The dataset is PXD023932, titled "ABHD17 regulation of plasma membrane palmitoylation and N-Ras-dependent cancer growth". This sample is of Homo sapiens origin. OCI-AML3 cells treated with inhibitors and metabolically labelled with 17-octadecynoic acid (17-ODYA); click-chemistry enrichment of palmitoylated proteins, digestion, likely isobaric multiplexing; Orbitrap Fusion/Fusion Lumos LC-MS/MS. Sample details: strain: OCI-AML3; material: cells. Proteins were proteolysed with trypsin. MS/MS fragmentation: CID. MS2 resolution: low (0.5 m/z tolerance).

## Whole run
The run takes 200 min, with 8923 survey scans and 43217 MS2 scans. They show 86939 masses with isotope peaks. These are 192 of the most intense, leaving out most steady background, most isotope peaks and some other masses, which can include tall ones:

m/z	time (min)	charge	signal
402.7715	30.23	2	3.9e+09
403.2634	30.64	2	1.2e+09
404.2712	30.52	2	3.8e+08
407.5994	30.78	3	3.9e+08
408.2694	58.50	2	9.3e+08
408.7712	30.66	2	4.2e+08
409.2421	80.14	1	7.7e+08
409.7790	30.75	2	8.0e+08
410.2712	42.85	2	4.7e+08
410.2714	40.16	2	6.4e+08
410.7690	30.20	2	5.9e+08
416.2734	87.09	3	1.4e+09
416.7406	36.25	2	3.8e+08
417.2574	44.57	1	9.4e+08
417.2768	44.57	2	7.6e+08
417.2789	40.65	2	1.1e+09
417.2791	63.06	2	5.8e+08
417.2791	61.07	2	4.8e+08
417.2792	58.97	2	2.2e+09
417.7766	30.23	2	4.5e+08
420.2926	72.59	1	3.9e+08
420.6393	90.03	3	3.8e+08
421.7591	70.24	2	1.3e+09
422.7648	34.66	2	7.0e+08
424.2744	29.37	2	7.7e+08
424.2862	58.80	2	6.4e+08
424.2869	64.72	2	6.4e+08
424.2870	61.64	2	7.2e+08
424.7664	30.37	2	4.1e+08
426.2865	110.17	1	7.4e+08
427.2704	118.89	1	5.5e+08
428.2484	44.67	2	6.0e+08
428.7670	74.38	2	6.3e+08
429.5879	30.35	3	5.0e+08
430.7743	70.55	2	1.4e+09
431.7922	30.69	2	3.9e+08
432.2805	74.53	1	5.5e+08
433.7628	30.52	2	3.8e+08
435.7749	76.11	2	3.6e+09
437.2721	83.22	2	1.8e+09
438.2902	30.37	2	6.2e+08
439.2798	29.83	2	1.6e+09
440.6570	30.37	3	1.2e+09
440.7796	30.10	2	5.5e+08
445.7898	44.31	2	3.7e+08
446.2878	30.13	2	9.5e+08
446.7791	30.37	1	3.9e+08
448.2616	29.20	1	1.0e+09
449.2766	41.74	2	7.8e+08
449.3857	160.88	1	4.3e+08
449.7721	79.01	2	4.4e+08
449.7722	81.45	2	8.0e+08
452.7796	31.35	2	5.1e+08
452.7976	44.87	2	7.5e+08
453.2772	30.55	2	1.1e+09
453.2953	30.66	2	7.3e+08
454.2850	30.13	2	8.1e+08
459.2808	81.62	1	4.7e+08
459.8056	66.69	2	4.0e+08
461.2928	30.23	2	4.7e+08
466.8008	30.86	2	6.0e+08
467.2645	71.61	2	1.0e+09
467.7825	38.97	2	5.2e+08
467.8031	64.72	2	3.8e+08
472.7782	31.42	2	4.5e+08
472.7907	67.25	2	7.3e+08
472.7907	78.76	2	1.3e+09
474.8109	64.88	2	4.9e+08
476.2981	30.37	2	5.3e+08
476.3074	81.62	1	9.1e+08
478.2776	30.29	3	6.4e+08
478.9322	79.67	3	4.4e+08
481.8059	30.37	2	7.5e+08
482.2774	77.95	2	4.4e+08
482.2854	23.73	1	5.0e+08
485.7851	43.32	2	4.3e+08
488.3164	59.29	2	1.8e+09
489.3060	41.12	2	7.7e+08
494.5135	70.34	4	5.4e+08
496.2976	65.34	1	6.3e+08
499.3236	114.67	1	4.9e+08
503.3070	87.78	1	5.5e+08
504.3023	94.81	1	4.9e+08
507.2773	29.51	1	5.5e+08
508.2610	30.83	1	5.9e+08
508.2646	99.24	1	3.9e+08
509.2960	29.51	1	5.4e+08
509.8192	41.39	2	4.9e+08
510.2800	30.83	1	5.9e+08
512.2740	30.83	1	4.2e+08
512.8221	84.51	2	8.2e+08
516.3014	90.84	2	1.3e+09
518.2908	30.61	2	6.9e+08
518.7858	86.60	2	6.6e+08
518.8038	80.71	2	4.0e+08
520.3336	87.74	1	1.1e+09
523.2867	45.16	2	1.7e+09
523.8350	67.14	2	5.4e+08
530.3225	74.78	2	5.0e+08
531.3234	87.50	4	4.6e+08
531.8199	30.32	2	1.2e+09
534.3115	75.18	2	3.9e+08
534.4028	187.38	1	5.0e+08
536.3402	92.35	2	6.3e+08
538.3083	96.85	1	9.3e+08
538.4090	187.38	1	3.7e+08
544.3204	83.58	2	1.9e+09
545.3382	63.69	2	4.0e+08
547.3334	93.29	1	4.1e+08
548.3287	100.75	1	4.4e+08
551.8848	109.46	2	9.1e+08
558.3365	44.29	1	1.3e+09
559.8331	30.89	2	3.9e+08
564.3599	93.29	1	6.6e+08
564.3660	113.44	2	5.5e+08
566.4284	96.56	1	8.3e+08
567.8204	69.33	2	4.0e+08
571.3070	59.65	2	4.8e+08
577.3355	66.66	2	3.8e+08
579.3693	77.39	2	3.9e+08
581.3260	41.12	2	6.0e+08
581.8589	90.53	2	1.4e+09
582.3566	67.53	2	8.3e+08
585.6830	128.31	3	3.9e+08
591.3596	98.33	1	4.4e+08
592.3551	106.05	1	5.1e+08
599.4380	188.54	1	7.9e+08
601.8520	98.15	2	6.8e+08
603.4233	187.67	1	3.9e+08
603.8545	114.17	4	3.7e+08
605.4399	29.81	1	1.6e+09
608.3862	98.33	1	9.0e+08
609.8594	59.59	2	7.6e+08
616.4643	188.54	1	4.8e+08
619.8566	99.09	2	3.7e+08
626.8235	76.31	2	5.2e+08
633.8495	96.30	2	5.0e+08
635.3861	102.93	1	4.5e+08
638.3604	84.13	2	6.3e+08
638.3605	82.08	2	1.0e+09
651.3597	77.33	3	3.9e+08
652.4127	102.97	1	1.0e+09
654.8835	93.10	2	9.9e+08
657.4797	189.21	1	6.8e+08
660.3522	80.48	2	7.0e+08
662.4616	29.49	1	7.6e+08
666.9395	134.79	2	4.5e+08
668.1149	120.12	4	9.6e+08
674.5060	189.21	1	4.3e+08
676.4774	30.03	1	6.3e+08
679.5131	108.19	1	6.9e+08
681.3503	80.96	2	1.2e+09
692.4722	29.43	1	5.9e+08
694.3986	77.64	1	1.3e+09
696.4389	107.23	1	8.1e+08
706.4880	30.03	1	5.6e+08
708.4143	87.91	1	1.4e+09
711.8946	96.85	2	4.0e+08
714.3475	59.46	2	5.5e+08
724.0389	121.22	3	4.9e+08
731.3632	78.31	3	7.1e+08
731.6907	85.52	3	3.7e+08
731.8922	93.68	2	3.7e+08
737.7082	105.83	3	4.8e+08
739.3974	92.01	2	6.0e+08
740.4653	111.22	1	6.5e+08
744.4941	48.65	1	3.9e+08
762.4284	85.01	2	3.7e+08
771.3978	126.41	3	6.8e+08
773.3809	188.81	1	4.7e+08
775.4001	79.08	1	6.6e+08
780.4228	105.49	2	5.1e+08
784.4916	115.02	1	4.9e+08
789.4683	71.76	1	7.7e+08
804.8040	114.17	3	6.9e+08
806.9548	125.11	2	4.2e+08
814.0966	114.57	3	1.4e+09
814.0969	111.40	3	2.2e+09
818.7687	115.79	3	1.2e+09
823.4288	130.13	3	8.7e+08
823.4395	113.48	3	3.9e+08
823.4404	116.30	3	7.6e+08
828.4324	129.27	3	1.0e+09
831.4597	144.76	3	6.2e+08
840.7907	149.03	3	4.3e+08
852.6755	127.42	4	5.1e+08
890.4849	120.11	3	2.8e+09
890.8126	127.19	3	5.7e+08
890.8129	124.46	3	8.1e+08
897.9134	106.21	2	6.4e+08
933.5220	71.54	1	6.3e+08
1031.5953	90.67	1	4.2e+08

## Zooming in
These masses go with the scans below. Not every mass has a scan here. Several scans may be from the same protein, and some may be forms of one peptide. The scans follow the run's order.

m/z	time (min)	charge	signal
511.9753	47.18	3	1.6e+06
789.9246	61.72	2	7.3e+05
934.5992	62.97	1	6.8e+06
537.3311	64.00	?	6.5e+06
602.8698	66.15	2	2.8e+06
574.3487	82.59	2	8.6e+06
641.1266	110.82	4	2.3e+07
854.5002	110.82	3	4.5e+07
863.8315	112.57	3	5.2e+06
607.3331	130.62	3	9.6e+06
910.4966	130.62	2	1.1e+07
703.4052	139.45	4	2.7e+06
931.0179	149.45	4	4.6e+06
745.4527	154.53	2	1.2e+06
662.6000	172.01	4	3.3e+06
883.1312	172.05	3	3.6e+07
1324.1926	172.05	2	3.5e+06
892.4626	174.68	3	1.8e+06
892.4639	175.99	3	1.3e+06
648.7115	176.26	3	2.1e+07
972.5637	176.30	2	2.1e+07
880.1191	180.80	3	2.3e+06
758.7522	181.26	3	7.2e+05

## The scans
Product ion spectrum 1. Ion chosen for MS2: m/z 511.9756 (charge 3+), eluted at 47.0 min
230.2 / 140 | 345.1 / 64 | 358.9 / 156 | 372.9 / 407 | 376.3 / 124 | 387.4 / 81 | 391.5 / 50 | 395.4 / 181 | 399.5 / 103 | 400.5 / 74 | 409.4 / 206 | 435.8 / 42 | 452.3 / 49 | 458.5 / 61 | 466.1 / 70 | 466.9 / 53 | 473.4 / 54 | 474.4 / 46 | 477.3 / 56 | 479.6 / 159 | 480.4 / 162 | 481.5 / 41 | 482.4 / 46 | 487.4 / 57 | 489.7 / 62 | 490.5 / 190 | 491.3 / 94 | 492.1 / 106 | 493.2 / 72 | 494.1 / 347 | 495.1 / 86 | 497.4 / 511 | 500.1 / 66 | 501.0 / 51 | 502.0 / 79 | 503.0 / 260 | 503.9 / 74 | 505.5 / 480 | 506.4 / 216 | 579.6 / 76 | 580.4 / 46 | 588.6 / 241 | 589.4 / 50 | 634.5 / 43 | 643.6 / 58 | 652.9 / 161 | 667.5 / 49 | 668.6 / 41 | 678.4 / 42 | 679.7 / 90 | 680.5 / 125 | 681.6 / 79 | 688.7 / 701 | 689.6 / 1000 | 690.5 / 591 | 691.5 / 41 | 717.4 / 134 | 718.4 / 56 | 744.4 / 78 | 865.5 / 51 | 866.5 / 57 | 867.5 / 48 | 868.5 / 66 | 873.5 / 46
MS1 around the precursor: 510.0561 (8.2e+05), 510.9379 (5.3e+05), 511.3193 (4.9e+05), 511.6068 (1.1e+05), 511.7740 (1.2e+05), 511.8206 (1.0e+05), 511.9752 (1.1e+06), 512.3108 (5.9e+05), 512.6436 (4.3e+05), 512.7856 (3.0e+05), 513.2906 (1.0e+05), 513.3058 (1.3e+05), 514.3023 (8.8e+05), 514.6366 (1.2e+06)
Proposed peptide: [+229.1629]-EK[+229.1629]TPDEK[+229.1629] [fairly high, 90%]
Protein: Large ribosomal subunit protein uL1m (MRPL1, Q9BYD6)
Explained peaks:
ion	m/z
y1	376.3
y2	505.5
y4	717.4
y6^2+	588.6
b3^2+	409.4
y2-18	487.4
a2	688.7
y2 isotope	506.4
y4 isotope	718.4

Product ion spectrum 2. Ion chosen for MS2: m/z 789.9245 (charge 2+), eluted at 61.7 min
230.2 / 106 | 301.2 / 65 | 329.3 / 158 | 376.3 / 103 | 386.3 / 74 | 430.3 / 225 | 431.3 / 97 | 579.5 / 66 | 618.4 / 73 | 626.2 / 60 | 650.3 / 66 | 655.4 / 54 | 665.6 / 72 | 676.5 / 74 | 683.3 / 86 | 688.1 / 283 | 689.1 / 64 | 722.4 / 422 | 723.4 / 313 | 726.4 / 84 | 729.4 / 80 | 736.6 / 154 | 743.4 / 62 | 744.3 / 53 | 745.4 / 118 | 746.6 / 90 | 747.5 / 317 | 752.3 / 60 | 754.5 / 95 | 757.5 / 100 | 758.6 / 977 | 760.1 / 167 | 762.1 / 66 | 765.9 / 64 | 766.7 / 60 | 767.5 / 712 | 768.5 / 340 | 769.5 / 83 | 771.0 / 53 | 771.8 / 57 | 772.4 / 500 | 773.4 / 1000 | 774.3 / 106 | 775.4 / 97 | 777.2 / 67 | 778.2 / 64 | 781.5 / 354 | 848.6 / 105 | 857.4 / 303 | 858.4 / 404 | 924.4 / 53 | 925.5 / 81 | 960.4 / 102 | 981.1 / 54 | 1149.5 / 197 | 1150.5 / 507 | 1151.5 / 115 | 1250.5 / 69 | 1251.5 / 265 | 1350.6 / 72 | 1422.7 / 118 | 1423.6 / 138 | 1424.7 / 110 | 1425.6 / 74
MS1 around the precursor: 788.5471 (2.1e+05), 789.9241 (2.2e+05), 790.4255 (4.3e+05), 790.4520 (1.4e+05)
Proposed peptide: [+229.1629]-VTPQSDGSS[+27.9949]SK[+229.1629] [very low, 15%]; alternatively [+229.1629]-VTPQSDGS[+27.9949]SSK[+229.1629] [very low, 15%]; alternatively [+229.1629]-VTPQSDGSSS[+27.9949]K[+229.1629] [very low, 10%]
Protein: Heat shock 70 kDa protein 4 (HSPA4, P34932), if the peptide is right
Explained peaks (first sequence):
ion	m/z
y1	376.3
y5	722.4
y7	924.4
y9	1149.5
y10	1250.5
b1	329.3
b2	430.3
b4	655.4
b6	857.4
a1	301.2

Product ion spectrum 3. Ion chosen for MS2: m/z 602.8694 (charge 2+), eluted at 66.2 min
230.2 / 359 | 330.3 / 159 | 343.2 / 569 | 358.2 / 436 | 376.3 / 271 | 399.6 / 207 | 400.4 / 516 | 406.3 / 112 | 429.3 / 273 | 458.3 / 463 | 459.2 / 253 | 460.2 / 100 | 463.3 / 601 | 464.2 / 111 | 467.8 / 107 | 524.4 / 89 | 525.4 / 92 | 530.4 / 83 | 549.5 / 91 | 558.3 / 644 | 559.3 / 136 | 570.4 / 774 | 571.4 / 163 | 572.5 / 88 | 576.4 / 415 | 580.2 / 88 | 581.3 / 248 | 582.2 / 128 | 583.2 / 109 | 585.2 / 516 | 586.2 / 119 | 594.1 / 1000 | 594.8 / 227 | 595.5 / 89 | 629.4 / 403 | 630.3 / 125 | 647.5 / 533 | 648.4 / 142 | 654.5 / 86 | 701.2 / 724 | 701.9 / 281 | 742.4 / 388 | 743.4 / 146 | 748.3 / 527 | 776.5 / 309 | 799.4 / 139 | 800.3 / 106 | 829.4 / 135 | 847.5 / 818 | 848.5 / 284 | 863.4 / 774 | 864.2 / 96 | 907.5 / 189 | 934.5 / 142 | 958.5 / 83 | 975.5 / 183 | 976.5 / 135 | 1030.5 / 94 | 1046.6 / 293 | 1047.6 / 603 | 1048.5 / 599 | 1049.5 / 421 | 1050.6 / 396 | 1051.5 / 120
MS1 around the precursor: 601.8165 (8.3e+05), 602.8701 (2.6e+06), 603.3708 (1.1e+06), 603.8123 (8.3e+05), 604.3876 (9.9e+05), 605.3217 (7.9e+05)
Proposed peptide: [+229.1629]-QAEAISK[+229.1629] [high, 99%]
Protein: KRR1 small subunit processome component homolog (KRR1, Q13601)
Explained peaks:
ion	m/z
y1	376.3
y2	463.3
y3	576.4
y4	647.5
y5	776.5
y6	847.5
b1	358.2
b2	429.3
b3	558.3
b4	629.4
b5	742.4
b6	829.4
p-18^2+	594.1
y2 isotope	464.2
b4 isotope	630.3
y4 isotope	648.4
b5 isotope	743.4
y6 isotope	848.5

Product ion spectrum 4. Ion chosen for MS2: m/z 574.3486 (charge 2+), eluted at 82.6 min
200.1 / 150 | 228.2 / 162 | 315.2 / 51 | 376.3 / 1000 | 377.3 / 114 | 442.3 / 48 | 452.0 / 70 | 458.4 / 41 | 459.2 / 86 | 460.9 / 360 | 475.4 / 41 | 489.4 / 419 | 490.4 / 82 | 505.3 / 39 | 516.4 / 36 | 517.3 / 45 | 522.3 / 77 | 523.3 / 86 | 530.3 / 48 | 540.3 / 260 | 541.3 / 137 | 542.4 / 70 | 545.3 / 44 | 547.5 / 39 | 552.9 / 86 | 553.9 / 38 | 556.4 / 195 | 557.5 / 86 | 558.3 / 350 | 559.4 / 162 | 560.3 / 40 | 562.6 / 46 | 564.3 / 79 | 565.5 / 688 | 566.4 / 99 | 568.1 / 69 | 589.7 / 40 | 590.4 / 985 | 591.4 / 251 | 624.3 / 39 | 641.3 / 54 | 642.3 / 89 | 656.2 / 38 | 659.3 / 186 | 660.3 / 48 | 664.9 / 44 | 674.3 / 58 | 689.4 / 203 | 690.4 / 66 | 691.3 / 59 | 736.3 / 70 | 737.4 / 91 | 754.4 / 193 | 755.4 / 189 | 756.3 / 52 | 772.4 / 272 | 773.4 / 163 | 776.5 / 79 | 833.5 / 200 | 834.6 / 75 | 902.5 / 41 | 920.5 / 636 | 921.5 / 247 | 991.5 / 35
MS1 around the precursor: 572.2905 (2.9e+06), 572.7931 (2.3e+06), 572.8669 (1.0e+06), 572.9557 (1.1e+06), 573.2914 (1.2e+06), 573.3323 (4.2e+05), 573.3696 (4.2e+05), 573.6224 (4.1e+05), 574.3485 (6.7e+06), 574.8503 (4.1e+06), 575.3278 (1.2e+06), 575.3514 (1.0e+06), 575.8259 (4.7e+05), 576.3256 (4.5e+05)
Proposed peptide: NISGSVTLK[+229.1629] [high, 99%]
Protein: Protein PALS2 (PALS2, Q9NZW5)
Explained peaks:
ion	m/z
y1	376.3
y2	489.4
y3	590.4
y4	689.4
y5	776.5
y6	833.5
y7	920.5
y7^2+	460.9
y8^2+	517.3
b2	228.2
b3	315.2
b5	459.2
b6	558.3
b7	659.3
b8	772.4
y7-18	902.5
b6-18	540.3
b7-18	641.3
b7-17	642.3
b8-18	754.4
a2	200.1
p-18^2+	565.5
y1 isotope	377.3
y2 isotope	490.4
b6 isotope	559.4
y3 isotope	591.4
b7 isotope	660.3
y4 isotope	690.4
b8 isotope	773.4
y6 isotope	834.6
y7 isotope	921.5

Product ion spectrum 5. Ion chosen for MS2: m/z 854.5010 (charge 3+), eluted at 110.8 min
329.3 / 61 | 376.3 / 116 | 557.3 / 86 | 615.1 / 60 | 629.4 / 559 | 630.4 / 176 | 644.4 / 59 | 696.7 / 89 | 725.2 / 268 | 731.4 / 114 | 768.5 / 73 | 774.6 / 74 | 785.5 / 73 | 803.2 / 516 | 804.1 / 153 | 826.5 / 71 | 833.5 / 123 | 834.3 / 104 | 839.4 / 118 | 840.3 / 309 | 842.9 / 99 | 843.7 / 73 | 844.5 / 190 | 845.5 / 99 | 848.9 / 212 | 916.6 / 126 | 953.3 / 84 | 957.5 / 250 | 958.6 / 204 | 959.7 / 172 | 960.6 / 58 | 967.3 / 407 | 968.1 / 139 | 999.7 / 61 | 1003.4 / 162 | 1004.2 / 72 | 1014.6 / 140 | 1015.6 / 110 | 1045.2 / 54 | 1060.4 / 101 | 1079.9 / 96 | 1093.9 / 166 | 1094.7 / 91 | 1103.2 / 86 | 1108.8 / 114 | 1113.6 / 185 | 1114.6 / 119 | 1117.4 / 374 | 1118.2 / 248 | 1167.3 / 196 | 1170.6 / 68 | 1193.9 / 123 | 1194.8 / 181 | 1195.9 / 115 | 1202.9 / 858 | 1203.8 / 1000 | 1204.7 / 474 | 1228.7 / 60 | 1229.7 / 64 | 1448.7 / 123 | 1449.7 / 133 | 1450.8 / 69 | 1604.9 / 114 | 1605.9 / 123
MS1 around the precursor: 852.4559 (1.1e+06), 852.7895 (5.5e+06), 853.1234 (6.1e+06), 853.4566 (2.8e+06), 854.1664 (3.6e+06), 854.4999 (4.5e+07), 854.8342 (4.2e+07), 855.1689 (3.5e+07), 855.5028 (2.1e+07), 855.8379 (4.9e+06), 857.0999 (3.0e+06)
Proposed peptide: [+229.1629]-VNNSSLIGVGYTQTLRPGVK[+229.1629] [high, 99%]
Protein: Non-selective voltage-gated ion channel VDAC2 (VDAC2, P45880)
Explained peaks:
ion	m/z
y1	376.3
y4	629.4
y5	785.5
y7	999.7
y9	1228.7
y9^2+	615.1
y10^2+	696.7
y11	1448.7
y11^2+	725.2
y12^2+	774.6
y13	1604.9
y13^2+	803.2
y17^2+	1003.4
y18^2+	1060.4
y19^2+	1117.4
b1	329.3
b3	557.3
b4	644.4
b5	731.4
b6	844.5
b7	957.5
b8	1014.6
b9	1113.6
b10	1170.6
b16^2+	967.3
b19^2+	1093.9
y5-17	768.5
b6-18	826.5
y4 isotope	630.4
b6 isotope	845.5
b9 isotope	1114.6
y11 isotope	1449.7
y13 isotope	1605.9

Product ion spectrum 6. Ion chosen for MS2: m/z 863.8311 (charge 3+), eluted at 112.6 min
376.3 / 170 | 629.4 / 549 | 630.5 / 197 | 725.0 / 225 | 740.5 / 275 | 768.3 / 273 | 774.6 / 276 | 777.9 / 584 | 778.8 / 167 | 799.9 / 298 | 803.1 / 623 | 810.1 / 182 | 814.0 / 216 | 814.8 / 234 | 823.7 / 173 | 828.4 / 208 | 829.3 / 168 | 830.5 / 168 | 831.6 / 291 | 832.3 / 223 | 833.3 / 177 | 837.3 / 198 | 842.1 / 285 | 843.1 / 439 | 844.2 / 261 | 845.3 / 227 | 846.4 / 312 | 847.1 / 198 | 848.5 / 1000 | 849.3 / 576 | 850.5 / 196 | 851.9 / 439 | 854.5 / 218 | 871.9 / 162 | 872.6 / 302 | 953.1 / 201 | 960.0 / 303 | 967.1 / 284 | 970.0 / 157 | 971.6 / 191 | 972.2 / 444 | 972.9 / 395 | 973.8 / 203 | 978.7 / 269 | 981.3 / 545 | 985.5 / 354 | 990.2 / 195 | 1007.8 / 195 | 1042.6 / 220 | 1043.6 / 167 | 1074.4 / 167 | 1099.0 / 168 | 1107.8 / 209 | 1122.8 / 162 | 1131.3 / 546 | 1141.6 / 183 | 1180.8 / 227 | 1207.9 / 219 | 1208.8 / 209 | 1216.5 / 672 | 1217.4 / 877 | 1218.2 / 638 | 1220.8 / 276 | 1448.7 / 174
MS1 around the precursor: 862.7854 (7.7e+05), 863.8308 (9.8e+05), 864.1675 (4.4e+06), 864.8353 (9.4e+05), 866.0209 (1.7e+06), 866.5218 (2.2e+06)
Proposed peptide: [+229.1629]-VNNSS[+27.9949]LIGVGYTQTLRPGVK[+229.1629] [very low, 20%]; alternatively [+229.1629]-VNNS[+27.9949]SLIGVGYTQTLRPGVK[+229.1629] [very low, 15%]
Protein: Non-selective voltage-gated ion channel VDAC2 (VDAC2, P45880), if the peptide is right
Explained peaks (first sequence):
ion	m/z
y1	376.3
y4	629.4
y11	1448.7
y11^2+	725.0
y12^2+	774.6
y13^2+	803.1
y18^2+	1074.4
y19^2+	1131.3
b6	872.6
b7	985.5
b8	1042.6
b9	1141.6
b14^2+	846.4
b16^2+	981.3
b19^2+	1107.8
b6-18	854.5
b16-18^2+	972.2
y4 isotope	630.5
b8 isotope	1043.6

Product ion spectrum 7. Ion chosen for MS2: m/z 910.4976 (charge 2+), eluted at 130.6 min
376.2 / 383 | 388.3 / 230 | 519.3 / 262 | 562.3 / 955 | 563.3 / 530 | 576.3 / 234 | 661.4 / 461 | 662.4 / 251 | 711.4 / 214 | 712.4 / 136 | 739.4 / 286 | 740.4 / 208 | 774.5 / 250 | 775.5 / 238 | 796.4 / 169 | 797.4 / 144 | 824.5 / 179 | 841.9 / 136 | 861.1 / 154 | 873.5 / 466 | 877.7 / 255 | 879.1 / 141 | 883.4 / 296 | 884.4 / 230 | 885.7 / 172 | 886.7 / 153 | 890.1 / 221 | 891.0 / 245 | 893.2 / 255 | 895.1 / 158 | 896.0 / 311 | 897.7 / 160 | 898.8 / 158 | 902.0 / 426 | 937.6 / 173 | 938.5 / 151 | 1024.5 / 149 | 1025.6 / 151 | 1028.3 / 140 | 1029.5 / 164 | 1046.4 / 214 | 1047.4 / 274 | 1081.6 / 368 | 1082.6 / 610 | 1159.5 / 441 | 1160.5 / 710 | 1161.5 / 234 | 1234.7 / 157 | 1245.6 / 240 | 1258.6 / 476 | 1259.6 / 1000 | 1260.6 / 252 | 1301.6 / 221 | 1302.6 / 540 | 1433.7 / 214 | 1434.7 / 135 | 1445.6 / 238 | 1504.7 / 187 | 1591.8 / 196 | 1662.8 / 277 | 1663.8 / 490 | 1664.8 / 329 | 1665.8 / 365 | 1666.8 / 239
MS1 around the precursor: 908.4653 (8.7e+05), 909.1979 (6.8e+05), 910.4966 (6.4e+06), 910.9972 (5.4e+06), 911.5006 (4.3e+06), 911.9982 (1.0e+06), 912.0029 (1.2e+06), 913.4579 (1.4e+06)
Proposed peptide: [+229.1629]-SAMGYGSYLVWK[+229.1629] [high, 99%]
Protein: Translocator protein (TSPO, P30536)
Explained peaks:
ion	m/z
y1	376.2
y2	562.3
y3	661.4
y4	774.5
y5	937.6
y6	1024.5
y7	1081.6
y9	1301.6
b2	388.3
b3	519.3
b4	576.3
b5	739.4
b6	796.4
b7	883.4
b8	1046.4
b9	1159.5
b10	1258.6
a5	711.4
p-18^2+	902.0
y3 isotope	662.4

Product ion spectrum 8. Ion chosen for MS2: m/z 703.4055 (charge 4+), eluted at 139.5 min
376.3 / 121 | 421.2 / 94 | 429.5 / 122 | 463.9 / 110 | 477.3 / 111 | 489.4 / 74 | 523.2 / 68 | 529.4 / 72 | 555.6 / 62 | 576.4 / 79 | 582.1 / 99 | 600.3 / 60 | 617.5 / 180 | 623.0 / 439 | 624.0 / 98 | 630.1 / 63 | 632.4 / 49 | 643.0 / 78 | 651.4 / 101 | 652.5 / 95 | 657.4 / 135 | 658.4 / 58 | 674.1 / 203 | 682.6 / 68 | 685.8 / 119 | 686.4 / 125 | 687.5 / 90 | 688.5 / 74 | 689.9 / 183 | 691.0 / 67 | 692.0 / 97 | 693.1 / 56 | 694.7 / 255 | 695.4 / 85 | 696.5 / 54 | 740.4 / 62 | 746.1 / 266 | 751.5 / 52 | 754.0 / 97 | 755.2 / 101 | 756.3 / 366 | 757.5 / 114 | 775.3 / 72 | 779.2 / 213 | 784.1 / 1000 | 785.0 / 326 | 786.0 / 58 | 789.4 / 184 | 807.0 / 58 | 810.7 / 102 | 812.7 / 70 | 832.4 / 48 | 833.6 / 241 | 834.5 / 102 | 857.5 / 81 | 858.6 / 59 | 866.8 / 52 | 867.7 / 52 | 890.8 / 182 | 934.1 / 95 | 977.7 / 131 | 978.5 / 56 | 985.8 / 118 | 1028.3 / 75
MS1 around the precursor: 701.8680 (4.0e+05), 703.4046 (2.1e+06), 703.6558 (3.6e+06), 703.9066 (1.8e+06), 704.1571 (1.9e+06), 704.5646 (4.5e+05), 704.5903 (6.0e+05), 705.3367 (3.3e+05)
Proposed peptide: [+229.1629]-ISVAGVTSSNVGYLAHAIHQVTK[+229.1629] [high, 99%]
Protein: Aspartate aminotransferase, mitochondrial (GOT2, P00505)
Explained peaks:
ion	m/z
y1	376.3
y2	477.3
y3	576.4
y8^2+	582.1
y10^2+	674.1
y12^2+	784.1
y13^2+	833.6
y14^2+	890.8
y15^2+	934.1
y16^2+	977.7
y17^2+	1028.3
b3	529.4
b4	600.3
b5	657.4
b6	756.3
b7	857.5
b11^2+	623.0
b12^2+	651.4
b14^2+	789.4
b18^2+	985.8
b5 isotope	658.4

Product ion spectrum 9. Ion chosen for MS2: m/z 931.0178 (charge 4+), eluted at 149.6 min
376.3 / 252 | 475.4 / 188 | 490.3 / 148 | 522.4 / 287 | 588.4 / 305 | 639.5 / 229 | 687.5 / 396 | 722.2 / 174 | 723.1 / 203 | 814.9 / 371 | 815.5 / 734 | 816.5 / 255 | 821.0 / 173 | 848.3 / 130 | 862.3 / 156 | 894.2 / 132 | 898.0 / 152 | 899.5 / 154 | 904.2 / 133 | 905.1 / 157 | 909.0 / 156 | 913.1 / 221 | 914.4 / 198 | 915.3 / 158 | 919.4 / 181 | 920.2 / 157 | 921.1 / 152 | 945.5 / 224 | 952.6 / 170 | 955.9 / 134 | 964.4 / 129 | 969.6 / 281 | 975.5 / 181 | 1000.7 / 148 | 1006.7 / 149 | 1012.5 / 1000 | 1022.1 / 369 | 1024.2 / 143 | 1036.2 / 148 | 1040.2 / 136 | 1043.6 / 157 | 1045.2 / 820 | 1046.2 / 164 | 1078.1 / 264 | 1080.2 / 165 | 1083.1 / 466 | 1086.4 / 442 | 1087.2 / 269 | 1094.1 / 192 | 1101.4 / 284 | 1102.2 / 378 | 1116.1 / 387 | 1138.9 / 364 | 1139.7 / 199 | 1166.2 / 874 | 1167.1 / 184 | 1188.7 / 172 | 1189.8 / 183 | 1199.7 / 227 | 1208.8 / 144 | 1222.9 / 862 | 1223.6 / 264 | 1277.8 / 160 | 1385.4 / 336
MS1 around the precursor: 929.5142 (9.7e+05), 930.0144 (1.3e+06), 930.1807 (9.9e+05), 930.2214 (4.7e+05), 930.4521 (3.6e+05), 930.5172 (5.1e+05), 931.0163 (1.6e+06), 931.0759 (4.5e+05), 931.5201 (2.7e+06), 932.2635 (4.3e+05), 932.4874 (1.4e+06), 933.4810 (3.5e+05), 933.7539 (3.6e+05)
Proposed peptide: [+229.1629]-FIPVK[+229.1629]PC[+57.0215]FYQNFSDEIPVEHQVLVK[+229.1629] [high, 99%]
Protein: Secretory carrier-associated membrane protein 4 (SCAMP4, Q969E2)
Explained peaks:
ion	m/z
y1	376.3
y2	475.4
y3	588.4
y4	687.5
y5	815.5
y6	952.6
y9	1277.8
y9^2+	639.5
y23^3+	1078.1
b2	490.3
b5	1043.6
b5^2+	522.4
b12^2+	1000.7
b15^2+	1166.2
b16^2+	1222.9
b19^2+	1385.4
b22^3+	1045.2
b23^3+	1083.1
b21^3+ or y21^3+	1012.5
b24^3+ or y24^3+	1116.1
y5 isotope	816.5

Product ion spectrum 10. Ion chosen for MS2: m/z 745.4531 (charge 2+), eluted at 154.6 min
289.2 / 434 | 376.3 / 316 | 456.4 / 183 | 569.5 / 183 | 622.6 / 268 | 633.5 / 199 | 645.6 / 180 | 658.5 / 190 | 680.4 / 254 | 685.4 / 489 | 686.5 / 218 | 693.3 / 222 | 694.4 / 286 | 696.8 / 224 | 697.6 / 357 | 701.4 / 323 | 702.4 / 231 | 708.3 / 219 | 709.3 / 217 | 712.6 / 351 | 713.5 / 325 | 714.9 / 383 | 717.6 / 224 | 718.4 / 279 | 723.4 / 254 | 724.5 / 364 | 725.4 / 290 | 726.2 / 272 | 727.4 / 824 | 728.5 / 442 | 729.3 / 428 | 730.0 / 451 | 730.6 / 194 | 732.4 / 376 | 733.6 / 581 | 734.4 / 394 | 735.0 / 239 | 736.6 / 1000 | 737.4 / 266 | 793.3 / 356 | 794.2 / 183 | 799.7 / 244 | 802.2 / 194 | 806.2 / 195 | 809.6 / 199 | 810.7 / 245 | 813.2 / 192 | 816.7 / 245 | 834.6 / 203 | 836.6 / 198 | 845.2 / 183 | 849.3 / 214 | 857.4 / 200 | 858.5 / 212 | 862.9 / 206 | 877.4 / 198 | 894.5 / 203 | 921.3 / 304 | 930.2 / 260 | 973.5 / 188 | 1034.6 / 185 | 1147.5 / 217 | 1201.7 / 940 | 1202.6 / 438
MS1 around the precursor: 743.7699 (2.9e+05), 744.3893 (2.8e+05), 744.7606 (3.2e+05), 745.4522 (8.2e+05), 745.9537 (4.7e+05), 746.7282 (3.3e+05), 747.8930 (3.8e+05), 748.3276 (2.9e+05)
Proposed peptide: [+229.1629]-LLLQLYLDNR [high, 99%]
Protein: COMM domain-containing protein 2 (COMMD2, Q86X83)
Explained peaks:
ion	m/z
y2	289.2
y6	793.3
y7	921.3
y8	1034.6
y9	1147.5
b2	456.4
b3	569.5
b4	697.6
b5	810.7
b6	973.5
b8	1201.7
b4-17 or y5	680.4
p-18^2+	736.6
y6 isotope	794.2
b8 isotope	1202.6

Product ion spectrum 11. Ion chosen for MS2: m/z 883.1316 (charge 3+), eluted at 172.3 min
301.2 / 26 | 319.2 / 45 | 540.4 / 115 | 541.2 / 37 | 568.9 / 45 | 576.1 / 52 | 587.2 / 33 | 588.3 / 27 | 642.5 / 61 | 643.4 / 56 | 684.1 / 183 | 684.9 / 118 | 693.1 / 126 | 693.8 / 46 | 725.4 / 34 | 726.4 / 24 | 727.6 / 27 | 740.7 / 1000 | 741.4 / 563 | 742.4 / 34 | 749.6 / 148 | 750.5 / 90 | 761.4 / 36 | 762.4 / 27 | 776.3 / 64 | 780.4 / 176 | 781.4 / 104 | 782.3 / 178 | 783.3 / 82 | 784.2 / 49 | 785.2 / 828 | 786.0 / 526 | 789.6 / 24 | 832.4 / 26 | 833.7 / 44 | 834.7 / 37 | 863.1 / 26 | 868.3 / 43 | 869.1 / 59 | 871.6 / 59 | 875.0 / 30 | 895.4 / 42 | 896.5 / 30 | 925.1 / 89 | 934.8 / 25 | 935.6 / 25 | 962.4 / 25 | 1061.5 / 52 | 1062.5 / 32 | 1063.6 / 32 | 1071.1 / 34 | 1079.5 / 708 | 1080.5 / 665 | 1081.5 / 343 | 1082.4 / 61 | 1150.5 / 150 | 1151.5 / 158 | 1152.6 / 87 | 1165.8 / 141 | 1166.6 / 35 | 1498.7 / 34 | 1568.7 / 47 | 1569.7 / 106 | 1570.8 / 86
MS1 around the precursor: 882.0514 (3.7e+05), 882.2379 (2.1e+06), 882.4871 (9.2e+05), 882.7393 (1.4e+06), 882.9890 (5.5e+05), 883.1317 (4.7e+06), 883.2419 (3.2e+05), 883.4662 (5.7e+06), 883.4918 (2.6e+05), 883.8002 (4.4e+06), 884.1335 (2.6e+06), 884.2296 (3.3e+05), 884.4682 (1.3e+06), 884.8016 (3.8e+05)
Proposed peptide: [+229.1629]-APPWVPAMGFTLAPSLGC[+57.0215]FVGSR [fairly high, 90%]
Protein: Translocator protein (TSPO, P30536)
Explained peaks:
ion	m/z
y3	319.2
y6	725.4
y7	782.3
y8	895.4
y10	1079.5
y11	1150.5
b5	780.4
b11^2+	693.1
b12^2+	749.6
b14^2+	833.7
b11-18^2+	684.1
b12-18^2+	740.7
y10^2+ or b8^2+	540.4
y15^2+ or b13^2+	785.2
b5 isotope	781.4
y7 isotope	783.3
y8 isotope	896.5

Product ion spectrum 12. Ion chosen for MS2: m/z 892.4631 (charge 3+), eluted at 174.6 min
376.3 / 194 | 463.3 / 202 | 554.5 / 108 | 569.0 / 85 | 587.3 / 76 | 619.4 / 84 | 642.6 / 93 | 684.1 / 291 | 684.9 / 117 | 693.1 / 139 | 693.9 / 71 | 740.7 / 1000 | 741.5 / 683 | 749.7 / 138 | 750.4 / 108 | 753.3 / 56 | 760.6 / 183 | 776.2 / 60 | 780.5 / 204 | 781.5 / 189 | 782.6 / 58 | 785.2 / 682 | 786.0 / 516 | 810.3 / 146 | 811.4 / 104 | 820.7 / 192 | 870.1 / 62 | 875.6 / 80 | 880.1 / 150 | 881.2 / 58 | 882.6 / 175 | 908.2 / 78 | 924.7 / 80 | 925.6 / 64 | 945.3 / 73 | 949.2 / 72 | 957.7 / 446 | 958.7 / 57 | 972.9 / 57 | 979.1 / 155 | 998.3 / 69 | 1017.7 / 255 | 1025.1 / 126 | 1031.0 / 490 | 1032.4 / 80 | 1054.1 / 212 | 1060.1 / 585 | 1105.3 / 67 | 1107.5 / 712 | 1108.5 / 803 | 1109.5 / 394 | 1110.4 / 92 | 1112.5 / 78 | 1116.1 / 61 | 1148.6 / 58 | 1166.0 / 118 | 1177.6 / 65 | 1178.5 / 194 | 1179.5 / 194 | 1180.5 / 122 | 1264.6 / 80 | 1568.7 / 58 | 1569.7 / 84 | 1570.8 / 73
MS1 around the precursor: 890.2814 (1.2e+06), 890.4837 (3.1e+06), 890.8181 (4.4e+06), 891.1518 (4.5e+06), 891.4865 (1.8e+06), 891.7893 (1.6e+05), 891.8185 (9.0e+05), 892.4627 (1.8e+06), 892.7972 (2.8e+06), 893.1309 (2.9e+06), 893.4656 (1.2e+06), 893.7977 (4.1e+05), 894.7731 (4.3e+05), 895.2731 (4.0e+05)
Proposed peptide: [+229.1629]-APPWVPAMGFTLAPSLGC[+57.0215]FVGS[+27.9949]R [very low, 30%]
Protein: Translocator protein (TSPO, P30536), if the peptide is right
Explained peaks:
ion	m/z
y6	753.3
y7	810.3
y10	1107.5
y10^2+	554.5
y11	1178.5
y19^2+	998.3
b5	780.5
b9^2+	569.0
b10^2+	642.6
b11^2+	693.1
b12^2+	749.7
b13	1568.7
b13^2+	785.2
b11-18^2+	684.1
b12-18^2+	740.7
b16-18^2+	924.7

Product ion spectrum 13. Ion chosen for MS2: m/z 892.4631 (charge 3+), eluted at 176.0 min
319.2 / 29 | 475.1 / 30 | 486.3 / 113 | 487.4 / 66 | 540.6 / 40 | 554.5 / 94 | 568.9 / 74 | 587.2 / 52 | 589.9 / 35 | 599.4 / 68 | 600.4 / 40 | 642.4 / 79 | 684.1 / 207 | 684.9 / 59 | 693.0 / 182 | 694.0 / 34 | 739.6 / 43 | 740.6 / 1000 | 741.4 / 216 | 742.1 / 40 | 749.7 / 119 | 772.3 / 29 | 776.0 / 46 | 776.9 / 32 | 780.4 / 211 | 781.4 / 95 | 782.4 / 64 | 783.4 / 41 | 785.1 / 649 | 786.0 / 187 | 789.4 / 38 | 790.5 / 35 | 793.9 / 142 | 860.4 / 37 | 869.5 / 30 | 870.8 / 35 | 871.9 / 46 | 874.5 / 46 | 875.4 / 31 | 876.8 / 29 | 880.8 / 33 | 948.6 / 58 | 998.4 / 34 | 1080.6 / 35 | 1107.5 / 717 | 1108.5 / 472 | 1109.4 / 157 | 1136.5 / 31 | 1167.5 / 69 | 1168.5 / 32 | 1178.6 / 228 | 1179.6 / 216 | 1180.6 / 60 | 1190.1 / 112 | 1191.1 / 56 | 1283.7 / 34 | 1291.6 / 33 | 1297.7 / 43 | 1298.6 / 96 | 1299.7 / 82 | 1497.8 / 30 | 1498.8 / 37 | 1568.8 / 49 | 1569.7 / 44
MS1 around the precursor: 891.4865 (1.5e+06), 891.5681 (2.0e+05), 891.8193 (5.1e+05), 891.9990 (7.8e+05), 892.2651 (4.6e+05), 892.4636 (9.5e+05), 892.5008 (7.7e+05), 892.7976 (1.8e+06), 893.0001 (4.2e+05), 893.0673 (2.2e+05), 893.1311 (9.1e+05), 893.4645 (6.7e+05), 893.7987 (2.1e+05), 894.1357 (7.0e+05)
Proposed peptide: [+229.1629]-APPWVPAMGFTLAPS[+27.9949]LGC[+57.0215]FVGSR [very low, 35%]
Protein: Translocator protein (TSPO, P30536), if the peptide is right
Explained peaks:
ion	m/z
y3	319.2
y10	1107.5
y10^2+	554.5
y11	1178.6
y11^2+	589.9
y12	1291.6
b5	780.4
b9	1136.5
b10	1283.7
b11^2+	693.0
b12	1497.8
b12^2+	749.7
b13	1568.8
b13^2+	785.1
b11-18^2+	684.1
b12-18^2+	740.6
b13-18^2+	776.0
b5 isotope	781.4
y10 isotope	1108.5
b13 isotope	1569.7

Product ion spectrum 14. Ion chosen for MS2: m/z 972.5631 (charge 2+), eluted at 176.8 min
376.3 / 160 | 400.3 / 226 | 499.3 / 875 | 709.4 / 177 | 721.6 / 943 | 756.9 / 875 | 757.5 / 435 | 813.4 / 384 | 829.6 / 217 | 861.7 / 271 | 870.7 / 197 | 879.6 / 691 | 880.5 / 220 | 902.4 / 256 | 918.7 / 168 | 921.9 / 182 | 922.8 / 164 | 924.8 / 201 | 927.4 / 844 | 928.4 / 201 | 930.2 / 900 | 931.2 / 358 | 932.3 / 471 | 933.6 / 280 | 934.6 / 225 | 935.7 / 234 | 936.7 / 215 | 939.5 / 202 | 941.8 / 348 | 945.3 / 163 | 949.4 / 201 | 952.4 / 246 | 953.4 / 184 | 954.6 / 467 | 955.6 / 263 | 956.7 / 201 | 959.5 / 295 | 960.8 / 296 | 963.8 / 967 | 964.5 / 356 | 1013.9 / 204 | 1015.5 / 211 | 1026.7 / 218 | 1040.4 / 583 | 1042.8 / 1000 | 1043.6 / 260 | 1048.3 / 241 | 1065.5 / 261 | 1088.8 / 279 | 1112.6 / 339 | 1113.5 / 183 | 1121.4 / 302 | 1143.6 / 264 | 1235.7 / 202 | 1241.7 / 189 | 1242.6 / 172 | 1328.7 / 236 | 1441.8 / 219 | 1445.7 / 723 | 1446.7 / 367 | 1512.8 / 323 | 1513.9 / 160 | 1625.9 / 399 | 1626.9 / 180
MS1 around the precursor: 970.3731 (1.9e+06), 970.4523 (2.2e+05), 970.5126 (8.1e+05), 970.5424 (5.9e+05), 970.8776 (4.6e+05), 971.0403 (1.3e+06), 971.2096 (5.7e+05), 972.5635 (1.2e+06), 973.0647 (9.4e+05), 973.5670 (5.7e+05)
Proposed peptide: [+229.1629]-AVVPLGLYTGQLALNW [high, 99%]
Protein: Translocator protein (TSPO, P30536)
Explained peaks:
ion	m/z
y8	902.4
y9	1065.5
y11	1235.7
y13	1445.7
b2	400.3
b3	499.3
b5	709.4
b7	879.6
b8	1042.8
b9	1143.6
b11	1328.7
b12	1441.8
b13	1512.8
b14	1625.9
p-18^2+	963.8
p-17^2+	964.5
b7 isotope	880.5
b8 isotope	1043.6
y13 isotope	1446.7
b13 isotope	1513.9
b14 isotope	1626.9

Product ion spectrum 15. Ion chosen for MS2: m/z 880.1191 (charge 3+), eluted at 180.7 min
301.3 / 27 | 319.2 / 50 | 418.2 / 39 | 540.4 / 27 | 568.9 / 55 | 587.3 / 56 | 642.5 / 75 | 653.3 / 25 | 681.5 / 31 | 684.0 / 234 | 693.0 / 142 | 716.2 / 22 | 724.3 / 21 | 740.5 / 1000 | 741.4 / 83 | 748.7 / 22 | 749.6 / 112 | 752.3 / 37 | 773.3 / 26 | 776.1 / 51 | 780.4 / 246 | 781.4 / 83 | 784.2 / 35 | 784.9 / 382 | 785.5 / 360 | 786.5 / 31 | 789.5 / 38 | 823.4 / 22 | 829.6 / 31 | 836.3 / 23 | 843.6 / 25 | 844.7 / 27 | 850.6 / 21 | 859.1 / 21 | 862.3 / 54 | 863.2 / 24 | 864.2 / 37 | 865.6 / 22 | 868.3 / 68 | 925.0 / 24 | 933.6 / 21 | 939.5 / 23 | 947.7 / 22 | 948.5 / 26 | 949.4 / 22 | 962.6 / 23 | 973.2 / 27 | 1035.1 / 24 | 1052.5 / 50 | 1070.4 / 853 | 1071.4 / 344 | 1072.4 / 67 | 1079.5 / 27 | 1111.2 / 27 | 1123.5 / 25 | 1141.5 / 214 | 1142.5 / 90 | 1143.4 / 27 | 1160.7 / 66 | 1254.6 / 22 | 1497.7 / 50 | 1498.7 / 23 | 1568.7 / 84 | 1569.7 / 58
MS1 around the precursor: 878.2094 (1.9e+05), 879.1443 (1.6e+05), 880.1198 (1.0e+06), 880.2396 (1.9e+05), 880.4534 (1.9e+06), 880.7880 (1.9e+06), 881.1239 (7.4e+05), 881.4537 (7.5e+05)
Compared with scan 11, this peptide measures about 9.04 Da lighter. Shared peaks include scan 11's b11^2+, b12^2+ and y3. Shifted by that mass: scan 11's y6 to 716.2, y7 to 773.3, y10 to 1070.4, y11 to 1141.5.
Proposed peptide: [+229.1629]-APPWVPAMGFTLAPSLGC[+47.9847]FVGSR [fairly high, 85%]
Protein: Translocator protein (TSPO, P30536)
Explained peaks:
ion	m/z
y3	319.2
y4	418.2
y6	716.2
y7	773.3
y10	1070.4
y11	1141.5
y12	1254.6
b1	301.3
b4	681.5
b7	948.5
b8	1079.5
b11^2+	693.0
b12	1497.7
b12^2+	749.6
b13	1568.7
b13^2+	784.9
b16^2+	933.6
y10-18	1052.5
y11-18	1123.5
b11-18^2+	684.0
b12-18^2+	740.5
b5 or y15^2+	780.4
y10 isotope	1071.4
y11 isotope	1142.5
b12 isotope	1498.7
b13 isotope	1569.7

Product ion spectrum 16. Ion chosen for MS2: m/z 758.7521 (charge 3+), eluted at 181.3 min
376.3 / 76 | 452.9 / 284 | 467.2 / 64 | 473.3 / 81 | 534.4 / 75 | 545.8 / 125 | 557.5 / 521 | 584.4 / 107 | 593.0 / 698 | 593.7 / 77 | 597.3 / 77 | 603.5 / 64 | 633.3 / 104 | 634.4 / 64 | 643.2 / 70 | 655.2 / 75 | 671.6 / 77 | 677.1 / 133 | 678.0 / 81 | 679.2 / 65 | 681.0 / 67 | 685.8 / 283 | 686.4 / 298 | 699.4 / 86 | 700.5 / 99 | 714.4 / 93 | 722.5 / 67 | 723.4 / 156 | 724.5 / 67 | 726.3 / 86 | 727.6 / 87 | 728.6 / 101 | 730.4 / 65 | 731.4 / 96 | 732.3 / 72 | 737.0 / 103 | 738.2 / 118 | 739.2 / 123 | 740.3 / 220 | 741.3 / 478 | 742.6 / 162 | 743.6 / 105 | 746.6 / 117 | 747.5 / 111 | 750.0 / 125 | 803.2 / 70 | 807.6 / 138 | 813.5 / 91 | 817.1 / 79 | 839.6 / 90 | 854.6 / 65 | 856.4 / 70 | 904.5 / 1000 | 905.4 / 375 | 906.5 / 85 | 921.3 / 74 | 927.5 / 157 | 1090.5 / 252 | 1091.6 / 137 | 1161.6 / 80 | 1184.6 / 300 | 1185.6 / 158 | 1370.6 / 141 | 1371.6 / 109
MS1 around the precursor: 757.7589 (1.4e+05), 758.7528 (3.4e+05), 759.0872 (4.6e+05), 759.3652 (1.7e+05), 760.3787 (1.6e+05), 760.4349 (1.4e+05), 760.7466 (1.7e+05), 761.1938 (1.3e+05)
Proposed peptide: [+229.1629]-TGQLALNWAWPPIFFGAR [fairly high, 90%]
Protein: Translocator protein (TSPO, P30536)
Explained peaks:
ion	m/z
y5	597.3
y7	807.6
y8	904.5
y8^2+	452.9
y9	1090.5
y9^2+	545.8
y10	1161.6
y12^2+	731.4
b5	700.5
b6	813.5
b7	927.5
b8^2+	557.5
b9	1184.6
b9^2+	593.0
b10	1370.6
b10^2+	685.8
b13^2+	839.6
b10-18^2+	677.1
y8 isotope	905.4
y9 isotope	1091.6
b9 isotope	1185.6
b10 isotope	1371.6

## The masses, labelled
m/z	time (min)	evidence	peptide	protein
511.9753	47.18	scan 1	[+229.1629]-EK[+229.1629]TPDEK[+229.1629]	MRPL1
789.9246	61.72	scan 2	[+229.1629]-VTPQSDGSS[+27.9949]SK[+229.1629] (only a guess)	HSPA4, if the peptide is right
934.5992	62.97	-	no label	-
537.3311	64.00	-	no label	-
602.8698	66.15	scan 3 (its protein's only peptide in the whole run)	[+229.1629]-QAEAISK[+229.1629]	KRR1 (rests on one peptide)
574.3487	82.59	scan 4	NISGSVTLK[+229.1629]	PALS2
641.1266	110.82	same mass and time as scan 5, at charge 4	[+229.1629]-VNNSSLIGVGYTQTLRPGVK[+229.1629]	VDAC2
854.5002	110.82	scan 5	[+229.1629]-VNNSSLIGVGYTQTLRPGVK[+229.1629]	VDAC2
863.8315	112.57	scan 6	[+229.1629]-VNNSS[+27.9949]LIGVGYTQTLRPGVK[+229.1629] (only a guess)	VDAC2, if the peptide is right
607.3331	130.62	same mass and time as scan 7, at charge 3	[+229.1629]-SAMGYGSYLVWK[+229.1629]	TSPO
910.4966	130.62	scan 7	[+229.1629]-SAMGYGSYLVWK[+229.1629]	TSPO
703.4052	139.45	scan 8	[+229.1629]-ISVAGVTSSNVGYLAHAIHQVTK[+229.1629]	GOT2
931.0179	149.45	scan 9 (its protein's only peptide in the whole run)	[+229.1629]-FIPVK[+229.1629]PC[+57.0215]FYQNFSDEIPVEHQVLVK[+229.1629]	SCAMP4 (rests on one peptide)
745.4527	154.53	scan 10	[+229.1629]-LLLQLYLDNR	COMMD2
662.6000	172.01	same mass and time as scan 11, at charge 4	[+229.1629]-APPWVPAMGFTLAPSLGC[+57.0215]FVGSR	TSPO
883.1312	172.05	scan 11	[+229.1629]-APPWVPAMGFTLAPSLGC[+57.0215]FVGSR	TSPO
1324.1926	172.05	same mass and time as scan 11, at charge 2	[+229.1629]-APPWVPAMGFTLAPSLGC[+57.0215]FVGSR	TSPO
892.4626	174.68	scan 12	[+229.1629]-APPWVPAMGFTLAPSLGC[+57.0215]FVGS[+27.9949]R (only a guess)	TSPO, if the peptide is right
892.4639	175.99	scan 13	[+229.1629]-APPWVPAMGFTLAPS[+27.9949]LGC[+57.0215]FVGSR (only a guess)	TSPO, if the peptide is right
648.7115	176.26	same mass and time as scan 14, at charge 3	[+229.1629]-AVVPLGLYTGQLALNW	TSPO
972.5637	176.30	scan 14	[+229.1629]-AVVPLGLYTGQLALNW	TSPO
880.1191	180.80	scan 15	[+229.1629]-APPWVPAMGFTLAPSLGC[+47.9847]FVGSR	TSPO
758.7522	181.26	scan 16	[+229.1629]-TGQLALNWAWPPIFFGAR	TSPO

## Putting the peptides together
- Scans 7, 11, 14, 15 and 16: 4 peptides of Translocator protein (TSPO, P30536). These scans cover residues 2-24, 58-69 and 78-103 of its 169 residues. Scans 12 and 13 may belong here too.